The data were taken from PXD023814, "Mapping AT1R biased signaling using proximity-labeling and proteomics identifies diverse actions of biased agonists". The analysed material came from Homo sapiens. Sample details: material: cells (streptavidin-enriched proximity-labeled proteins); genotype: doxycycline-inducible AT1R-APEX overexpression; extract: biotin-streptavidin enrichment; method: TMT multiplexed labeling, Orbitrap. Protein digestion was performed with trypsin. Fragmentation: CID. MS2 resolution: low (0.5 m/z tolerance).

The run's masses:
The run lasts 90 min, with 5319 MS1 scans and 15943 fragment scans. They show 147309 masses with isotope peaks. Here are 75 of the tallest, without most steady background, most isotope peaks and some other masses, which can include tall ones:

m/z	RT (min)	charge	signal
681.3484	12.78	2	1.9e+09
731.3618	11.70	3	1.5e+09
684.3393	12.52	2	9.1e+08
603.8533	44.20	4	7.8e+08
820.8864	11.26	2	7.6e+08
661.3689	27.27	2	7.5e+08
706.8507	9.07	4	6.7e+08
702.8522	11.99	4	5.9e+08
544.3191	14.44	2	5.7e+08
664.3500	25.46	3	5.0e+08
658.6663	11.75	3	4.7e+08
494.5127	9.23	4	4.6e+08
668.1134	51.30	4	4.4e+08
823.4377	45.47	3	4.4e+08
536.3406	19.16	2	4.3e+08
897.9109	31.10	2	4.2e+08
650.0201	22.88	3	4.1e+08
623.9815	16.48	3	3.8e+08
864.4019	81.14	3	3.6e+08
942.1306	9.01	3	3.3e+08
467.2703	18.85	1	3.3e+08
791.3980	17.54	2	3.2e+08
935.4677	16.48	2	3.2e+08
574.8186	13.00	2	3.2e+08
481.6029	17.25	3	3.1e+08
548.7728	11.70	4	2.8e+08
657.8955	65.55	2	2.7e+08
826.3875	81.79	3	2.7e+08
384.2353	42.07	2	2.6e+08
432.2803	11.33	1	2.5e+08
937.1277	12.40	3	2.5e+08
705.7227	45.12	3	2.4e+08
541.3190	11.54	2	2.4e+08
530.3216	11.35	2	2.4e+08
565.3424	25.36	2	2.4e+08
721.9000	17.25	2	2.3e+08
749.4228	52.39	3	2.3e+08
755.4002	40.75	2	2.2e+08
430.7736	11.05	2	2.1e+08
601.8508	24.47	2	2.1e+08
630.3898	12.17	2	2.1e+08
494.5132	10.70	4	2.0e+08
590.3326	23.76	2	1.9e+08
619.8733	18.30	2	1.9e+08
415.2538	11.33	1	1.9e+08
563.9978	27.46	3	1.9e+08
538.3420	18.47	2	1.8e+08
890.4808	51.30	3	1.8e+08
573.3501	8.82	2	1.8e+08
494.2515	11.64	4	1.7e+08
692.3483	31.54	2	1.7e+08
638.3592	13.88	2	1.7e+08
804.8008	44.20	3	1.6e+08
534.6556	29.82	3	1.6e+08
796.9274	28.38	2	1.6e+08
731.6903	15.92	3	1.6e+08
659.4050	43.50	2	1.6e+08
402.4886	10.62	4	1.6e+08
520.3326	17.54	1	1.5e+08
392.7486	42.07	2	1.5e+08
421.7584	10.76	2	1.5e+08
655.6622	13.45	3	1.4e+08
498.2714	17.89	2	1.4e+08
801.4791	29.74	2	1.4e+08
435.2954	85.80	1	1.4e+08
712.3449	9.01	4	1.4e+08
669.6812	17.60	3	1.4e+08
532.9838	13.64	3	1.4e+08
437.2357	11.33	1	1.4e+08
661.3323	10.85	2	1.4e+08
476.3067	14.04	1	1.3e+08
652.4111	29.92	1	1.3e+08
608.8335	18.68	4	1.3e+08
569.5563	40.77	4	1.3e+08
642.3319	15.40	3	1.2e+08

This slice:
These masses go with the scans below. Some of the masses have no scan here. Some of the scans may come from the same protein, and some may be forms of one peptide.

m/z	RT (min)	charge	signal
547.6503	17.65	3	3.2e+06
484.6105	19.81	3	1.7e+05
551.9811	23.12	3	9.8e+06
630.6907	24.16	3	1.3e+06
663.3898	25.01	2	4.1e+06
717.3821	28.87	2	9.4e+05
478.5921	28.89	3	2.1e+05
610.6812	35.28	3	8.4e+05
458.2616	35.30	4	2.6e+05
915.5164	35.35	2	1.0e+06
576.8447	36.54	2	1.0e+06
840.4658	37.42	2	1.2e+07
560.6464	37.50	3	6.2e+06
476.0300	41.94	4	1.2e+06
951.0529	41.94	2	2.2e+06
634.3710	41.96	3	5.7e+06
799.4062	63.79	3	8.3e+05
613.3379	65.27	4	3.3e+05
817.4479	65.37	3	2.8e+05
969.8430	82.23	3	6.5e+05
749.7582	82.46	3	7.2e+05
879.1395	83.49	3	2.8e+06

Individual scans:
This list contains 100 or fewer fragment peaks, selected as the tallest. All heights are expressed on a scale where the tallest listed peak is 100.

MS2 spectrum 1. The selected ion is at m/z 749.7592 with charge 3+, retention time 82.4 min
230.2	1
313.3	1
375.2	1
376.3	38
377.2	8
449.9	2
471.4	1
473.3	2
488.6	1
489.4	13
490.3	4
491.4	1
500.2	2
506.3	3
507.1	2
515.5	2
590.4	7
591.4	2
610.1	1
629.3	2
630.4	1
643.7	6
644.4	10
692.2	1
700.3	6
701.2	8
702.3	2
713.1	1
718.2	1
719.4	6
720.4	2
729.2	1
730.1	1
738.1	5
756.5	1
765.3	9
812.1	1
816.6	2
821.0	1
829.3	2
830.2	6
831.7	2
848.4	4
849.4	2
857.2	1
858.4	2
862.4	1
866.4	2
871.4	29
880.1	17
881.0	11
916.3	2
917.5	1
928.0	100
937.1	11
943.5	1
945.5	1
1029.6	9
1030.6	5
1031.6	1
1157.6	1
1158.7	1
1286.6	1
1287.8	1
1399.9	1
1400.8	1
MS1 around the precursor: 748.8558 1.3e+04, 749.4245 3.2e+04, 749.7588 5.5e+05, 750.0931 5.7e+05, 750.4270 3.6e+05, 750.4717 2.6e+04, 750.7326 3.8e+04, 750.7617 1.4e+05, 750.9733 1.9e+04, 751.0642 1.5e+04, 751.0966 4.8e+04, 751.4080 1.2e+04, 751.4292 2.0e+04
Identified fragments: 376.3 = y1 +K[+229.1629], 489.4 = y2 +L, 590.4 = y3 +T, 719.4 = y4 +E, 848.4 = y5 +E, 1029.6 = b7, 1157.6 = b8 +Q, 700.3 = b10 2+ +EL, 765.3 = b11 2+ +E, 880.1 = b13 2+ +ET, 506.3 = b7-H2O 2+, 928.0 = b14-H2O 2+, 871.4 = b13-H2O 2+ or b13-NH3 2+, 377.2 = y1 isotope, 490.3 = y2 isotope, 591.4 = y3 isotope, 720.4 = y4 isotope, 849.4 = y5 isotope, 1030.6 = b7 isotope, 1158.7 = b8 isotope
Assignment: [+229.1629]-TELNQTIQELEETLK[+229.1629] (prob. 0.90)

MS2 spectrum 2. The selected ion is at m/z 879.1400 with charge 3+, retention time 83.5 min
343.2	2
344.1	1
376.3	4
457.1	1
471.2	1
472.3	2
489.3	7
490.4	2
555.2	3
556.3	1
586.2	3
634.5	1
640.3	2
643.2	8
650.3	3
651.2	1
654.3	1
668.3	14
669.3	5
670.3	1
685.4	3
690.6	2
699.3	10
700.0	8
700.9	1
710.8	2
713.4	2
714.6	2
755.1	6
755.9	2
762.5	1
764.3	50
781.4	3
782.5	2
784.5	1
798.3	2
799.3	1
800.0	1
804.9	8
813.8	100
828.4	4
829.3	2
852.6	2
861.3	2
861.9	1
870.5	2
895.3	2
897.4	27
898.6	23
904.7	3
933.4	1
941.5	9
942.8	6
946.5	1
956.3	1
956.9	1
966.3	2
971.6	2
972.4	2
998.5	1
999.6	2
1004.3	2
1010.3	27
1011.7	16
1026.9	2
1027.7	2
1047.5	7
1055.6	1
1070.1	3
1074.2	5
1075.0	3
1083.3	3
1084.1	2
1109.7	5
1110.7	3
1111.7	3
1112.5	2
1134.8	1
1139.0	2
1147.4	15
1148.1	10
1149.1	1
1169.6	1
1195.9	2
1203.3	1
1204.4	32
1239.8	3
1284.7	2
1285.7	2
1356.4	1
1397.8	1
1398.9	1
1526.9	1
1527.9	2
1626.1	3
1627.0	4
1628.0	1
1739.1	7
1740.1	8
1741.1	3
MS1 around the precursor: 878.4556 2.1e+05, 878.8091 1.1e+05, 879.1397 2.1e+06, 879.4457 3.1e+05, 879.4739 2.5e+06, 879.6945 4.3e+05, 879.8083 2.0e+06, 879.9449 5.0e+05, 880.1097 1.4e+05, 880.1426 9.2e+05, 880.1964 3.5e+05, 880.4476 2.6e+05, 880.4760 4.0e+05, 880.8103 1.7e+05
Identified fragments: 685.4 = y7, 897.4 = y9 +PD, 1010.3 = y10 +L, 1109.7 = y11 +V, 713.4 = b4, 828.4 = b5 +D, 941.5 = b6 +L, 1284.7 = b10, 643.2 = b10 2+, 699.3 = b11 2+ +L, 764.3 = b12 2+ +E, 813.8 = b13 2+ +V, 1739.1 = b14 +L, 1147.4 = b20 2+, 668.3 = y7-NH3, 804.9 = b13-H2O 2+ or b13-NH3 2+, 669.3 = y7-NH3 isotope, 829.3 = b5 isotope, 1110.7 = y11 isotope, 1285.7 = b10 isotope, 1740.1 = b14 isotope
Assignment: [+229.1629]-LEQLDLGGNDLEVLPDTLGALPN (prob. 0.99)

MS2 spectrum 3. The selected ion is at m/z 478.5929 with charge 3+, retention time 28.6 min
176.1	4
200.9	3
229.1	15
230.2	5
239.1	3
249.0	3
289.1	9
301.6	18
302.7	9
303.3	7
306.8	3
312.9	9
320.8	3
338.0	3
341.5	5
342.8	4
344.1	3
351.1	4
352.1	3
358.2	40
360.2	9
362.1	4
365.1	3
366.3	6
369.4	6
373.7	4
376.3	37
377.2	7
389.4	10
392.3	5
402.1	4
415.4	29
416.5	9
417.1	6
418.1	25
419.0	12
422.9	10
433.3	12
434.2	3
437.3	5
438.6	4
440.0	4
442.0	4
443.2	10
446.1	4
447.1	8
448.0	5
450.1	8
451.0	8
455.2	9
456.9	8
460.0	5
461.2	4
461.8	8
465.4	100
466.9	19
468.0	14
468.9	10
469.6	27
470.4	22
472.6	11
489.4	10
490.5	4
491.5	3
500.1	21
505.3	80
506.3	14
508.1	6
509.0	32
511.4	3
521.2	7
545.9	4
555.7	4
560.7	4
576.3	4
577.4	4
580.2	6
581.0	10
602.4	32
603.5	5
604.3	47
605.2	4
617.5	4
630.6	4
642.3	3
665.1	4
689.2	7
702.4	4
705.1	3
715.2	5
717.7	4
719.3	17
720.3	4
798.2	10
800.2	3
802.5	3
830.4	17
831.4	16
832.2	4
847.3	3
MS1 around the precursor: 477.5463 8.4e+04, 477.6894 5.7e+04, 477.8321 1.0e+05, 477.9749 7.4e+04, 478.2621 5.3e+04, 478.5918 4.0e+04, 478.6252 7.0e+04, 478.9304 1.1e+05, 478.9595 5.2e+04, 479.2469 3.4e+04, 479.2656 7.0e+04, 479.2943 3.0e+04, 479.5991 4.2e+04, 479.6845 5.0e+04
Identified fragments: 289.1 = y2 +NR, 418.1 = y3 +E, 505.3 = y4 +S, 604.3 = y5 +V, 719.3 = y6 +D, 360.2 = y6 2+, 602.4 = b3 +[+229.1629]-LVC[+57.0215], 358.2 = b4 2+ +L, 830.4 = b5 +D, 465.4 = b6 2+ +V, 509.0 = b7 2+ +S, 472.6 = precursor-H2O 3+, 506.3 = y4 isotope, 603.5 = b3 isotope, 605.2 = y5 isotope, 720.3 = y6 isotope
Assignment: [+229.1629]-LVC[+57.0215]LDVSENR (prob. 0.99)

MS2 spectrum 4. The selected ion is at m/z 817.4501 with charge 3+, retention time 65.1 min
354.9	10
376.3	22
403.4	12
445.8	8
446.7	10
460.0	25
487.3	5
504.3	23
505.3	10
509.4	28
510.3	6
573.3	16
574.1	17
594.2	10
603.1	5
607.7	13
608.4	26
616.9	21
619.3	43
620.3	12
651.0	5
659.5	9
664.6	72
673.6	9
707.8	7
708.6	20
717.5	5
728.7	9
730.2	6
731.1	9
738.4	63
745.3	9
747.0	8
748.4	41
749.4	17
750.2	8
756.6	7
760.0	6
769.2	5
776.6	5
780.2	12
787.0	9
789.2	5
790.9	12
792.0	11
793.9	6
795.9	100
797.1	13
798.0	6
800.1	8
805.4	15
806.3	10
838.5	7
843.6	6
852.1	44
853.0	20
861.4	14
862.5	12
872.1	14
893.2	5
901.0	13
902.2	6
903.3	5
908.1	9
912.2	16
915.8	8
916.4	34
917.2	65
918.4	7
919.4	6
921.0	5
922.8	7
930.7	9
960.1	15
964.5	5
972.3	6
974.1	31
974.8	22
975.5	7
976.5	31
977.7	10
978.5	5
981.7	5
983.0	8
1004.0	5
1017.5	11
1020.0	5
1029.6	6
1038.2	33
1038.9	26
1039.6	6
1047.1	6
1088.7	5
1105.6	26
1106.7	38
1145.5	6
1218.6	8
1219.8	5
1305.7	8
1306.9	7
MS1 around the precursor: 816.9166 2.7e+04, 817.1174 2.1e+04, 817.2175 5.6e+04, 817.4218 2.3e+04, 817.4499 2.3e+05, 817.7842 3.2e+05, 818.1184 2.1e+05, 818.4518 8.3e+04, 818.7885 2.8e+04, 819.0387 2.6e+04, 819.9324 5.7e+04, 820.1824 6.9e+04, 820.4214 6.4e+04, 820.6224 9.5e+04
Identified fragments: 376.3 = y1 +K[+229.1629], 504.3 = y2 +Q, 619.3 = y3 +D, 748.4 = y4 +E, 861.4 = y5 +L, 976.5 = y6 +D, 1105.6 = y7 +E, 1218.6 = y8 +L, 1305.7 = y9 +S, 717.5 = y10 2+ +Q, 872.1 = y13 2+ +PIV, 354.9 = b4 2+, 805.4 = b5 +P, 403.4 = b5 2+, 918.4 = b6 +I, 460.0 = b6 2+, 1017.5 = b7 +V, 509.4 = b7 2+, 1145.5 = b8 +Q, 573.3 = b8 2+, 616.9 = b9 2+ +S, 673.6 = b10 2+ +L, 738.4 = b11 2+ +E, 795.9 = b12 2+ +D, 852.1 = b13 2+ +L, 916.4 = b14 2+ +E, 974.1 = b15 2+ +D, 1038.2 = b16 2+ +Q, 487.3 = y2-NH3, 505.3 = y2 isotope, 620.3 = y3 isotope, 749.4 = y4 isotope, 806.3 = b5 isotope, 977.7 = y6 isotope, 1219.8 = y8 isotope
Assignment: [+229.1629]-NLHNPIVQSLEDLEDQK[+229.1629] (prob. 0.99)

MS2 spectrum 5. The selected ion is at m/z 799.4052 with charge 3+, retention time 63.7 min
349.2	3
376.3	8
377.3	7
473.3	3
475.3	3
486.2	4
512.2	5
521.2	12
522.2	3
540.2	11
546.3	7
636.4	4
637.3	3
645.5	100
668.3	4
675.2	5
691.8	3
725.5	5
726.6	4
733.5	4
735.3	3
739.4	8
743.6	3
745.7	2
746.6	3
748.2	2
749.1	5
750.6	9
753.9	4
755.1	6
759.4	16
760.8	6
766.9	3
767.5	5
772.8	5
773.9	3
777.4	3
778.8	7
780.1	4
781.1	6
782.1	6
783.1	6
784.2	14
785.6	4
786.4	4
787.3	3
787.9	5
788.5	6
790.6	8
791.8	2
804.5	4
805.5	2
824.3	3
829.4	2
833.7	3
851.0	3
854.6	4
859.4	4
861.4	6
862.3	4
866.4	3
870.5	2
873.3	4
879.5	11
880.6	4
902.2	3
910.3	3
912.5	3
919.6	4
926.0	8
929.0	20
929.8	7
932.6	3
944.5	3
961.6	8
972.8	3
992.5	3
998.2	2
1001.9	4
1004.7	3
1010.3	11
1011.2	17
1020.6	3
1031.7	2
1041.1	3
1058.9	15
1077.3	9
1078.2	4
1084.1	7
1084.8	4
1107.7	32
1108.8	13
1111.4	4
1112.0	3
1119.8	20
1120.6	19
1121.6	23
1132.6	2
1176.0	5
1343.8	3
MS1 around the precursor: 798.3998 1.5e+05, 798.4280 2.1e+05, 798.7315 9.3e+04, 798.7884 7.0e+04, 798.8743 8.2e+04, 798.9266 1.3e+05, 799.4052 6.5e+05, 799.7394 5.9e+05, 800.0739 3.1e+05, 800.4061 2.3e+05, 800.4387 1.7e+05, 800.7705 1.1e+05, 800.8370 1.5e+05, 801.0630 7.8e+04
Identified fragments: nothing assigned
Assignment: none found

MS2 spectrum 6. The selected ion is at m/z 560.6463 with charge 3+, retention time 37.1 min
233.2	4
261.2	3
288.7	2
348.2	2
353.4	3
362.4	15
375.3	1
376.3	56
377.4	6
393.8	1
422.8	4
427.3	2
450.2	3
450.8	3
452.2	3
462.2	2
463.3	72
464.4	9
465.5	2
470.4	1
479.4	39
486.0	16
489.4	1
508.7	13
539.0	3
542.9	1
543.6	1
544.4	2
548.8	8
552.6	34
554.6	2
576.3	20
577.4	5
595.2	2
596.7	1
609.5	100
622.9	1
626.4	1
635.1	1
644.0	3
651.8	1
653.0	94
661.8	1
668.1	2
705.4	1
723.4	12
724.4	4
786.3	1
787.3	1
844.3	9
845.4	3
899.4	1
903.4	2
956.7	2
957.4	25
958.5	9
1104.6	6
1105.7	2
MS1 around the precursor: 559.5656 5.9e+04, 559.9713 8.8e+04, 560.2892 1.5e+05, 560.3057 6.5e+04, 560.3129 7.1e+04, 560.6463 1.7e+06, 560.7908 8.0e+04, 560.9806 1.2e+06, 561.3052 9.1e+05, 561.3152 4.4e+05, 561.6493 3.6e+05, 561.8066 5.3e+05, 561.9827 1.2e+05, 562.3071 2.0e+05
Identified fragments: 376.3 = y1 +K[+229.1629], 463.3 = y2 +S, 576.3 = y3 +I, 723.4 = y4 +F, 362.4 = y4 2+, 844.3 = b6, 422.8 = b6 2+, 957.4 = b7 +I, 479.4 = b7 2+, 1104.6 = b8 +F, 552.6 = b8 2+, 609.5 = b9 2+ +I, 653.0 = b10 2+ +S, 644.0 = b10-H2O 2+, 377.4 = y1 isotope, 464.4 = y2 isotope, 577.4 = y3 isotope, 724.4 = y4 isotope, 845.4 = b6 isotope, 958.5 = b7 isotope, 1105.7 = b8 isotope
Assignment: [+229.1629]-DPTDEGIFISK[+229.1629] (prob. 0.99)

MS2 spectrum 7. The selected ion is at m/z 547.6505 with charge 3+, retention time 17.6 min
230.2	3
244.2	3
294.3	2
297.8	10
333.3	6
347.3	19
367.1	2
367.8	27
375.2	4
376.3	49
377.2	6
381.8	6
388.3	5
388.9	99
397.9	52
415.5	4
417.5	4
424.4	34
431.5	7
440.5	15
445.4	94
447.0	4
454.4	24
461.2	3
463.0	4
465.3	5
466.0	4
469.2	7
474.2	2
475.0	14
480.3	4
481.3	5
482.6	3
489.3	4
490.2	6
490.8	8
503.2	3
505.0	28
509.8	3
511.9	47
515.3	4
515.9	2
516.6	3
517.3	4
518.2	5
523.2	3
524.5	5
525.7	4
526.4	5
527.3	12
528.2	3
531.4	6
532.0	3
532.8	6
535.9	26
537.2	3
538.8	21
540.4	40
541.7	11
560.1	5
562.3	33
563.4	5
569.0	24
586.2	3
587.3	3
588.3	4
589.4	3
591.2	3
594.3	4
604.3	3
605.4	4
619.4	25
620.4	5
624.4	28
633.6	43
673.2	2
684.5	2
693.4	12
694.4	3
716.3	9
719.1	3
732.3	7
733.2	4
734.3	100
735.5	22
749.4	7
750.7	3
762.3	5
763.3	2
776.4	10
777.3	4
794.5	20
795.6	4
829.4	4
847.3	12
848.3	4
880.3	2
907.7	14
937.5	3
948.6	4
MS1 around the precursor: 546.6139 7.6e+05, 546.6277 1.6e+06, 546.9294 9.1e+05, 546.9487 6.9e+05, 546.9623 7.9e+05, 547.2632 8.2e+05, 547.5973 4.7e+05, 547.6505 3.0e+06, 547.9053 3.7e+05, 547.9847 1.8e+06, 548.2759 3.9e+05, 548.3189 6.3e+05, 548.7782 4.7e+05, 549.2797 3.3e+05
Identified fragments: 376.3 = y1 +K[+229.1629], 562.3 = y3 +GE, 619.4 = y4 +G, 734.3 = y5 +N[+0.9840], 367.8 = y5 2+, 847.3 = y6 +I, 424.4 = y6 2+, 948.6 = y7 +T, 475.0 = y7 2+, 480.3 = b2 +[+229.1629]-HI, 594.3 = b3 +N, 297.8 = b3 2+, 693.4 = b4 +V, 347.3 = b4 2+, 794.5 = b5 +T, 397.9 = b5 2+, 907.7 = b6 +I, 454.4 = b6 2+, 511.9 = b7 2+ +N[+0.9840], 540.4 = b8 2+ +G, 569.0 = b9 2+ +G, 633.6 = b10 2+ +E, 716.3 = y5-H2O, 776.4 = b5-H2O, 388.9 = b5-H2O 2+, 445.4 = b6-H2O 2+, 624.4 = b10-H2O 2+, 541.7 = precursor-H2O 3+, 377.2 = y1 isotope, 563.4 = y3 isotope, 620.4 = y4 isotope, 694.4 = b4 isotope, 777.3 = b5-H2O isotope, 795.6 = b5 isotope, 848.3 = y6 isotope
Assignment: [+229.1629]-HINVTIN[+0.9840]GGEK[+229.1629] (prob. 0.99)

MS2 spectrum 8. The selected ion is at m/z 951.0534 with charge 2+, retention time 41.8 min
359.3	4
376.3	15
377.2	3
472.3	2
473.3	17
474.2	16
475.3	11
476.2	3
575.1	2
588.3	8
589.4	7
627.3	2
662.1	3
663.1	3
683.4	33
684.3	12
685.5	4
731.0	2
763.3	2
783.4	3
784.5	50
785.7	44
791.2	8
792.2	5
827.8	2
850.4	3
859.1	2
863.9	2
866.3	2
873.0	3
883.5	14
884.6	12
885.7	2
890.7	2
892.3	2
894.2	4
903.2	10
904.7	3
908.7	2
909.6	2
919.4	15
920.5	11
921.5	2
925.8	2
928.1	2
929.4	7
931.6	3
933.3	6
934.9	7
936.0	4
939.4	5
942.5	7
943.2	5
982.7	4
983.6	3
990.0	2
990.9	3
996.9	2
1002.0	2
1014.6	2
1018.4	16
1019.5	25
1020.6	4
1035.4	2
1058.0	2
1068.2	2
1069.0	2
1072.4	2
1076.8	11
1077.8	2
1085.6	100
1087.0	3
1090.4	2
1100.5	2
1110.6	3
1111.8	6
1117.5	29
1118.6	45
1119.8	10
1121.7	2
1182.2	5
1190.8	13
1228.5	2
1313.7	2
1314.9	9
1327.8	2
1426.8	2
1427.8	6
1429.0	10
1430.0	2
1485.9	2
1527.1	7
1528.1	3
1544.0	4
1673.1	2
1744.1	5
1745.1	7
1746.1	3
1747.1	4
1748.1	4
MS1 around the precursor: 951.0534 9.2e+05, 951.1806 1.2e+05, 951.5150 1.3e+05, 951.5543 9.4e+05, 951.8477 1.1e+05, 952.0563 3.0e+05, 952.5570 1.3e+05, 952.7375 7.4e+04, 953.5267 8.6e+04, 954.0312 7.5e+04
Identified fragments: 376.3 = y1 +K[+229.1629], 475.3 = y2 +V, 588.3 = y3 +L, 784.5 = y5 +PV, 883.5 = y6 +V, 982.7 = y7 +V, 1110.6 = y8 +Q, 1427.8 = y11 +TSE, 474.2 = b2 +[+229.1629]-ED, 791.2 = b5 +TSE, 919.4 = b6 +Q, 1018.4 = b7 +V, 1117.5 = b8 +V, 1313.7 = b10 +PV, 1426.8 = b11 +L, 1100.5 = b8-NH3, 377.2 = y1 isotope, 476.2 = y2 isotope, 792.2 = b5 isotope, 920.5 = b6 isotope
Assignment: [+229.1629]-EDTSEQVVPVLVK[+229.1629] (prob. 0.99)

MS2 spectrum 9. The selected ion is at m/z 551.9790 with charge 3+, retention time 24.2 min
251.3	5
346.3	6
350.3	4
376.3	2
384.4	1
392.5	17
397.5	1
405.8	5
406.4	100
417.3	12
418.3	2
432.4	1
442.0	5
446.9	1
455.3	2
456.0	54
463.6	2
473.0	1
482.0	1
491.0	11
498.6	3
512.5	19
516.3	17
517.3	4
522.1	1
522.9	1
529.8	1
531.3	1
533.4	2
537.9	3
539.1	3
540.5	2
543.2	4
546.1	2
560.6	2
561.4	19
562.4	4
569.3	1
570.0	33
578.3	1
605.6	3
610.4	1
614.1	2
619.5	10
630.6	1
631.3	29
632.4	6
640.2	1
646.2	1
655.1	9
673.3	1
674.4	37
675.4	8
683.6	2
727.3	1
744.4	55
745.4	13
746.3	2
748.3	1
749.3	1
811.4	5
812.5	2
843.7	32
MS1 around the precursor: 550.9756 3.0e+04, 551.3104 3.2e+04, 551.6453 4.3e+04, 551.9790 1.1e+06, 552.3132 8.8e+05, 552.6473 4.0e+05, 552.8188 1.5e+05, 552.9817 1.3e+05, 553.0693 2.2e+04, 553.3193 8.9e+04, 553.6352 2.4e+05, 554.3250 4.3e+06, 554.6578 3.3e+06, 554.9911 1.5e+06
Identified fragments: 346.3 = y3 +GNR, 417.3 = y4 +A, 516.3 = y5 +V, 631.3 = y6 +D, 744.4 = y7 +L, 843.7 = y8 +V, 491.0 = y9 2+ +H, 561.4 = b3 +[+229.1629]-TTE, 674.4 = b4 +L, 811.4 = b5 +H, 406.4 = b5 2+, 456.0 = b6 2+ +V, 512.5 = b7 2+ +L, 570.0 = b8 2+ +D, 619.5 = b9 2+ +V, 655.1 = b10 2+ +A, 543.2 = b3-H2O, 533.4 = a3, 546.1 = precursor-H2O 3+, 418.3 = y4 isotope, 517.3 = y5 isotope, 562.4 = b3 isotope, 632.4 = y6 isotope, 675.4 = b4 isotope, 745.4 = y7 isotope, 812.5 = b5 isotope
Assignment: [+229.1629]-TTELHVLDVAGNR (prob. 0.90)

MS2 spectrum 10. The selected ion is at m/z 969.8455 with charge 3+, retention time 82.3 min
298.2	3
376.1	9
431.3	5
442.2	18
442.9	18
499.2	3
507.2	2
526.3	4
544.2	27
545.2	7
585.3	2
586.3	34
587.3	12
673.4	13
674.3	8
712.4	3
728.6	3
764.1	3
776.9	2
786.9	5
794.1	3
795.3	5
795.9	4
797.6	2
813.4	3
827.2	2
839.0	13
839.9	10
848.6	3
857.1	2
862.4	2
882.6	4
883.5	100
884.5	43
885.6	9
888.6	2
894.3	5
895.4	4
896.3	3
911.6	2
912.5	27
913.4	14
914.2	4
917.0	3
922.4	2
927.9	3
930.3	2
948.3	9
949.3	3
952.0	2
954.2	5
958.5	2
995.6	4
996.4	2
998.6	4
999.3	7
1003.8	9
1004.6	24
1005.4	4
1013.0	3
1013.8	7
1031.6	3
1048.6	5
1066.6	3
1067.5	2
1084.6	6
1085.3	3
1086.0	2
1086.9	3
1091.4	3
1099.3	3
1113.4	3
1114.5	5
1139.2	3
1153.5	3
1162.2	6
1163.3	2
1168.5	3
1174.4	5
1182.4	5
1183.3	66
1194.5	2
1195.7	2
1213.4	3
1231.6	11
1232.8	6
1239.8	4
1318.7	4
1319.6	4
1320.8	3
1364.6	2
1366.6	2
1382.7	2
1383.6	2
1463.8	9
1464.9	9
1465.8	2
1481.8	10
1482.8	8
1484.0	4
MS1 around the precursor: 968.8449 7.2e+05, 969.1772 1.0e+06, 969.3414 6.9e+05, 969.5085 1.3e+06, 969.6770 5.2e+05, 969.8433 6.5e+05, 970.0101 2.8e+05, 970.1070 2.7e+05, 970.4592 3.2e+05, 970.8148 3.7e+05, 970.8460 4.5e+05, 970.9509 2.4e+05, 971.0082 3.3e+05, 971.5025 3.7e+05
Identified fragments: 376.1 = y1 +K[+229.1629], 586.3 = y3 +PL, 673.4 = y4 +S, 883.5 = y6 +PL, 442.2 = y6 2+, 839.0 = y13 2+, 948.3 = y15 2+ +AF, 998.6 = y16 2+ +T, 431.3 = b4, 544.2 = b5 +I, 712.4 = b7 +PA, 813.4 = b8 +T, 1084.6 = b11 +VTA, 1231.6 = b12 +F, 1318.7 = b13 +S, 1013.0 = b19 2+, 1003.8 = b19-H2O 2+, 912.5 = b9 or y14 2+, 545.2 = b5 isotope, 587.3 = y3 isotope, 674.3 = y4 isotope, 884.5 = y6 isotope, 1232.8 = b12 isotope, 1319.6 = b13 isotope
Assignment: SDVEIPATVTAFSFEDDTVPLSPLK[+229.1629] (prob. 0.99)

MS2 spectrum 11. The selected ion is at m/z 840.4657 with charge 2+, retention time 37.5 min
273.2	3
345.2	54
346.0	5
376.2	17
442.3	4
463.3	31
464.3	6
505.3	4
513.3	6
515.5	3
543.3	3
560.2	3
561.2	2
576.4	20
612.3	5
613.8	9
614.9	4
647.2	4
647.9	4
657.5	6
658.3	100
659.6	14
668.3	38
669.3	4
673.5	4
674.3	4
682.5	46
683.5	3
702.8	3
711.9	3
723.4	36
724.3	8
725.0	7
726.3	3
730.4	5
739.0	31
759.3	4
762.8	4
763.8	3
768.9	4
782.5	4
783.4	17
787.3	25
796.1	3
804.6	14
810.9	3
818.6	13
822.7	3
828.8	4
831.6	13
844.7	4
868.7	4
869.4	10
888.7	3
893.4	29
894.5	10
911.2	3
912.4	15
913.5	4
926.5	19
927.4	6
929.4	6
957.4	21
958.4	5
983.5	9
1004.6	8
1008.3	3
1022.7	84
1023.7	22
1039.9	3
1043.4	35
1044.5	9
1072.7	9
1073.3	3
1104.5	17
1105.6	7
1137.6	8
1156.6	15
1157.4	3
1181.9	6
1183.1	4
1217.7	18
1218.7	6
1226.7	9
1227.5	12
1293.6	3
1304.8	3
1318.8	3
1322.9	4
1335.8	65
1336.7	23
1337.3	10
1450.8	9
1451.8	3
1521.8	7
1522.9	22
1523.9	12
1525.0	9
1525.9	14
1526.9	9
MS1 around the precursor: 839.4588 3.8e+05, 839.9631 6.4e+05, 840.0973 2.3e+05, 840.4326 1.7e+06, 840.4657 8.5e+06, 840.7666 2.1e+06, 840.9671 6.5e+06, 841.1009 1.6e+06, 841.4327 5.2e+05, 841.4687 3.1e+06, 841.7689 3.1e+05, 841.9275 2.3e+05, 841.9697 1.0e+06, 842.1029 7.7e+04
The same neutral mass as scan 6, at another charge and at about the same time. The peaks in common include scan 6's b7, b8, y1, y2, y3 and y4.
Identified fragments: 376.2 = y1 +K[+229.1629], 463.3 = y2 +S, 576.4 = y3 +I, 723.4 = y4 +F, 893.4 = y6 +GI, 1022.7 = y7 +E, 1137.6 = y8 +D, 1335.8 = y10 +PT, 668.3 = y10 2+, 345.2 = b1 +[+229.1629]-D, 442.3 = b2 +P, 543.3 = b3 +T, 658.3 = b4 +D, 787.3 = b5 +E, 957.4 = b7 +GI, 1104.5 = b8 +F, 1217.7 = b9 +I, 818.6 = y5-H2O, 1004.6 = y7-H2O, 1318.8 = y10-NH3, 831.6 = precursor-H2O 2+, 464.3 = y2 isotope, 724.3 = y4 isotope, 894.5 = y6 isotope, 958.4 = b7 isotope, 1023.7 = y7 isotope, 1105.6 = b8 isotope, 1218.7 = b9 isotope, 1336.7 = y10 isotope
Assignment: [+229.1629]-DPTDEGIFISK[+229.1629] (prob. 0.99)

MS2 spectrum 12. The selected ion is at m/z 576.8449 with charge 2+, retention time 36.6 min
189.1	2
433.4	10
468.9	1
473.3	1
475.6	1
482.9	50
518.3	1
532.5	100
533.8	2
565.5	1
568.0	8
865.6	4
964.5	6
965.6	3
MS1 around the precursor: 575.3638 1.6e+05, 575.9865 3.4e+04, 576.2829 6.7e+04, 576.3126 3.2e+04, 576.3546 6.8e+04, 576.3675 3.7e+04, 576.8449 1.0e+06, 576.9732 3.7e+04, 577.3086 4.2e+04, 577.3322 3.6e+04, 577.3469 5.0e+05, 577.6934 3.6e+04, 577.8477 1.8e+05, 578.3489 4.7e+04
Identified fragments: 189.1 = y2 +VA, 865.6 = b6, 964.5 = b7 +V, 568.0 = precursor-H2O 2+, 965.6 = b7 isotope
Assignment: [+229.1629]-LPQPEAVVA (prob. 0.90)

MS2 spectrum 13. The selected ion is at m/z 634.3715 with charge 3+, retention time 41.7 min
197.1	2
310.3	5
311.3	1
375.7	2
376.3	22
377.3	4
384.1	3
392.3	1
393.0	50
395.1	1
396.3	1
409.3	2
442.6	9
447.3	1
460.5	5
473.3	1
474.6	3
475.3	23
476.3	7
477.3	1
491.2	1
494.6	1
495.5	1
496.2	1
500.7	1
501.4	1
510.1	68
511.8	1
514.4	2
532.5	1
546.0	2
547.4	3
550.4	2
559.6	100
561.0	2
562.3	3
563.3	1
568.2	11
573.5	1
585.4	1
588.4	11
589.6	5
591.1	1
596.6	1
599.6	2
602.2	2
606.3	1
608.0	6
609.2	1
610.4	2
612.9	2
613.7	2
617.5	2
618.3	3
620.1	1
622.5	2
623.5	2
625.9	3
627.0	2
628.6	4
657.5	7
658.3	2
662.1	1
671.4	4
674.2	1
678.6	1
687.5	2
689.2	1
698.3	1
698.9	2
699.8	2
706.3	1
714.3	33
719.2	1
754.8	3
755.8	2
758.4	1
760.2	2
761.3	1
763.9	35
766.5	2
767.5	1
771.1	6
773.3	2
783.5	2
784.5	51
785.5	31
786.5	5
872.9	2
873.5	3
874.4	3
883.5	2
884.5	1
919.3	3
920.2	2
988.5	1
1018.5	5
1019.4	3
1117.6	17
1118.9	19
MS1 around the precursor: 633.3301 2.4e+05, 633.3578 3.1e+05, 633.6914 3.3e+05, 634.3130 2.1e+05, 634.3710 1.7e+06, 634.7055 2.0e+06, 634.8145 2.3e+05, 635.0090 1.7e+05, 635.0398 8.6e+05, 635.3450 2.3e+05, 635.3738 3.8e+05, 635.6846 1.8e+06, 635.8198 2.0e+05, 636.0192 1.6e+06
Same neutral mass as scan 8, at another charge and at about the same time. The peaks in common include that scan's b6, b7, b8, y1, y2, y3 and y5.
Identified fragments: 376.3 = y1 +K[+229.1629], 475.3 = y2 +V, 588.4 = y3 +L, 784.5 = y5 +PV, 393.0 = y5 2+, 442.6 = y6 2+ +V, 919.3 = b6, 1018.5 = b7 +V, 510.1 = b7 2+, 1117.6 = b8 +V, 559.6 = b8 2+, 608.0 = b9 2+ +P, 657.5 = b10 2+ +V, 763.9 = b12 2+ +LV, 766.5 = y5-H2O, 714.3 = y11 2+ or b11 2+, 377.3 = y1 isotope, 476.3 = y2 isotope, 589.6 = y3 isotope, 785.5 = y5 isotope, 920.2 = b6 isotope, 1019.4 = b7 isotope
Assignment: [+229.1629]-EDTSEQVVPVLVK[+229.1629] (prob. 0.99)

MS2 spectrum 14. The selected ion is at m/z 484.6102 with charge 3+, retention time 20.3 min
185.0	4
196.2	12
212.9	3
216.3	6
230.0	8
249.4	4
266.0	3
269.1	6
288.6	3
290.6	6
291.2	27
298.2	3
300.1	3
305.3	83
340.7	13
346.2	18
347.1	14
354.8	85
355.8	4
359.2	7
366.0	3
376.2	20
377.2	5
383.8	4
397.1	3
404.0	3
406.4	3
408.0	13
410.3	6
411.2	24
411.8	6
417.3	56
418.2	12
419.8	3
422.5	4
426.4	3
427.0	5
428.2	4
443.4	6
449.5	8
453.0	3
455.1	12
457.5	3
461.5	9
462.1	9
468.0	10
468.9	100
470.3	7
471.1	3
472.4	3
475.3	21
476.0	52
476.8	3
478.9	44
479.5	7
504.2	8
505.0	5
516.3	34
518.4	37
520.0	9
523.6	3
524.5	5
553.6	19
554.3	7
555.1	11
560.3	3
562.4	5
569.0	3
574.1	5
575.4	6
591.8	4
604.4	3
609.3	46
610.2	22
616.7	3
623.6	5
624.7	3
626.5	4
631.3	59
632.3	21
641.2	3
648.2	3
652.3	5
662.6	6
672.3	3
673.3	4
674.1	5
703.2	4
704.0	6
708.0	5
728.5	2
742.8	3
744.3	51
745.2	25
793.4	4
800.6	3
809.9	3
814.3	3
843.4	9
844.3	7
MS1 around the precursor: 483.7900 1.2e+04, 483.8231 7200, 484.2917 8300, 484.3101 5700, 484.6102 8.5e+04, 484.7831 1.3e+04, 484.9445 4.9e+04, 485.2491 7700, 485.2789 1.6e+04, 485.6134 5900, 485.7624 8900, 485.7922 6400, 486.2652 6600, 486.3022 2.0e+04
Compared with scan 9, the neutral mass is about 202.11 Da lighter. Shared peaks include scan 9's y3, y4, y5, y6, y7 and y8. Shifted by that mass, divided by the ion's charge: that scan's b3 to 359.2 (b1 here), b4 to 472.4 (b2 here), b5 to 609.3 (b3 here), b5 2+ to 305.3 (b3 2+ here), b6 2+ to 354.8 (b4 2+ here).
Identified fragments: 346.2 = y3 +GNR, 417.3 = y4 +A, 516.3 = y5 +V, 631.3 = y6 +D, 744.3 = y7 +L, 843.4 = y8 +V, 359.2 = b1 +[+229.1629]-E, 472.4 = b2 +L, 609.3 = b3 +H, 305.3 = b3 2+, 354.8 = b4 2+ +V, 411.2 = b5 2+ +L, 468.9 = b6 2+ +D, 518.4 = b7 2+ +V, 478.9 = precursor-H2O 3+, 418.2 = y4 isotope, 610.2 = b3 isotope, 632.3 = y6 isotope, 745.2 = y7 isotope
Assignment: [+229.1629]-ELHVLDVAGNR (prob. 0.99)

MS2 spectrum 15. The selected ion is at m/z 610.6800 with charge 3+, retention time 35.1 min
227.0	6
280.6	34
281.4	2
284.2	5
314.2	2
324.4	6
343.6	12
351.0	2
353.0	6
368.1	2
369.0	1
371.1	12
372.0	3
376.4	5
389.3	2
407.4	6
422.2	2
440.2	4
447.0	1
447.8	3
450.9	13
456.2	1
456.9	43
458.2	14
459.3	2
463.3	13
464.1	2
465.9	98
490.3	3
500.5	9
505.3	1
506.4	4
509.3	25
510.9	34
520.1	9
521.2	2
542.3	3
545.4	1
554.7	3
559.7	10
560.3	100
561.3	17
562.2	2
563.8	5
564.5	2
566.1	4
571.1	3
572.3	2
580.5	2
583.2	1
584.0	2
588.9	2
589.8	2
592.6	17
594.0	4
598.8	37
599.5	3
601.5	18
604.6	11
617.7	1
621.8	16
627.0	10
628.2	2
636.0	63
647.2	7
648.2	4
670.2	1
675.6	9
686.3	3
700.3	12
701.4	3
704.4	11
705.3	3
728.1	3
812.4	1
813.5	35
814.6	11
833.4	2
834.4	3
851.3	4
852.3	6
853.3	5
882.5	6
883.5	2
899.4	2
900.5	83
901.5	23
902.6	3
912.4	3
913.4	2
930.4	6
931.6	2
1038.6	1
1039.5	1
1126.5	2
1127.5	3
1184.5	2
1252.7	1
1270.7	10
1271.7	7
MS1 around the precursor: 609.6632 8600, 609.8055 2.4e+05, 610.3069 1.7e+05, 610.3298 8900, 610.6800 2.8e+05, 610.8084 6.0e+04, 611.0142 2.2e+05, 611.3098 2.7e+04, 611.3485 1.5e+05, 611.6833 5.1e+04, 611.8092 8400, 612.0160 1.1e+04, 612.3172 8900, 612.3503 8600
Identified fragments: 376.4 = y1 +K[+229.1629], 463.3 = y2 +S, 560.3 = y3 +P, 280.6 = y3 2+, 704.4 = y5 +GS, 465.9 = y7 2+ +PE, 509.3 = y8 2+ +S, 700.3 = b4, 813.5 = b5 +L, 900.5 = b6 +S, 450.9 = b6 2+, 592.6 = b9 2+ +PEG, 1270.7 = b10 +S, 636.0 = b10 2+, 500.5 = y8-H2O 2+, 882.5 = b6-H2O, 490.3 = b7-H2O 2+, 627.0 = b10-H2O 2+, 675.6 = b11-H2O 2+, 604.6 = precursor-H2O 3+, 464.1 = y2 isotope, 561.3 = y3 isotope, 701.4 = b4 isotope, 705.3 = y5 isotope, 814.6 = b5 isotope, 883.5 = b6-H2O isotope, 901.5 = b6 isotope, 1271.7 = b10 isotope
Assignment: [+229.1629]-IEEVLSPEGSPSK[+229.1629] (prob. 0.99)

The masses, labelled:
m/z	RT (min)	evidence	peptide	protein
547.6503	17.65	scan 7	[+229.1629]-HINVTIN[+0.9840]GGEK[+229.1629]	ABCC1
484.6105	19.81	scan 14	[+229.1629]-ELHVLDVAGNR	SCRIB (or a close relative)
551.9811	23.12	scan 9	[+229.1629]-TTELHVLDVAGNR	SCRIB
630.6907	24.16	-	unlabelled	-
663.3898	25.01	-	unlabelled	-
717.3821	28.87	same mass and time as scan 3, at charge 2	[+229.1629]-LVC[+57.0215]LDVSENR	SCRIB
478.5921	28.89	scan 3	[+229.1629]-LVC[+57.0215]LDVSENR	SCRIB
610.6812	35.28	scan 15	[+229.1629]-IEEVLSPEGSPSK[+229.1629]	ADD3
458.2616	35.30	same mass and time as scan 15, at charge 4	[+229.1629]-IEEVLSPEGSPSK[+229.1629]	ADD3
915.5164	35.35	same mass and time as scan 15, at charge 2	[+229.1629]-IEEVLSPEGSPSK[+229.1629]	ADD3
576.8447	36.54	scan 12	[+229.1629]-LPQPEAVVA	SCRIB
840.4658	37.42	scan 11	[+229.1629]-DPTDEGIFISK[+229.1629]	SCRIB
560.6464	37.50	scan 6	[+229.1629]-DPTDEGIFISK[+229.1629]	SCRIB
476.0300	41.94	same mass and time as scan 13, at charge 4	[+229.1629]-EDTSEQVVPVLVK[+229.1629]	ABCC1
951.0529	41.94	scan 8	[+229.1629]-EDTSEQVVPVLVK[+229.1629]	ABCC1
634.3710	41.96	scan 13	[+229.1629]-EDTSEQVVPVLVK[+229.1629]	ABCC1
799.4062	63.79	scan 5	unlabelled	-
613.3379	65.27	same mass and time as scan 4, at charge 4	[+229.1629]-NLHNPIVQSLEDLEDQK[+229.1629]	KAZN (or a close relative)
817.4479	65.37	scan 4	[+229.1629]-NLHNPIVQSLEDLEDQK[+229.1629]	KAZN (or a close relative)
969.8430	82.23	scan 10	SDVEIPATVTAFSFEDDTVPLSPLK[+229.1629]	ADD3
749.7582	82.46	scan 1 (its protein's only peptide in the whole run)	[+229.1629]-TELNQTIQELEETLK[+229.1629]	HOMER1 (rests on one peptide)
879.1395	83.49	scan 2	[+229.1629]-LEQLDLGGNDLEVLPDTLGALPN	SCRIB

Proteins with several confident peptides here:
- Scans 2, 3, 6, 9, 11, 12 and 14: 6 peptides of Protein scribble homolog (SCRIB, Q14160). These scans cover residues 176-198, 222-231, 357-369, 619-627 and 1128-1138 of its 1655 residues. 1 of the peptides could also come from a close relative.
- Scans 7, 8 and 13: 2 peptides of Multidrug resistance-associated protein 1 (ABCC1, P33527). These scans cover residues 247-259 and 1312-1322 of its 1531 residues.
- Scans 10 and 15: 2 peptides of Gamma-adducin (ADD3, Q9UEY8). These scans cover residues 402-426 and 668-680 of its 706 residues.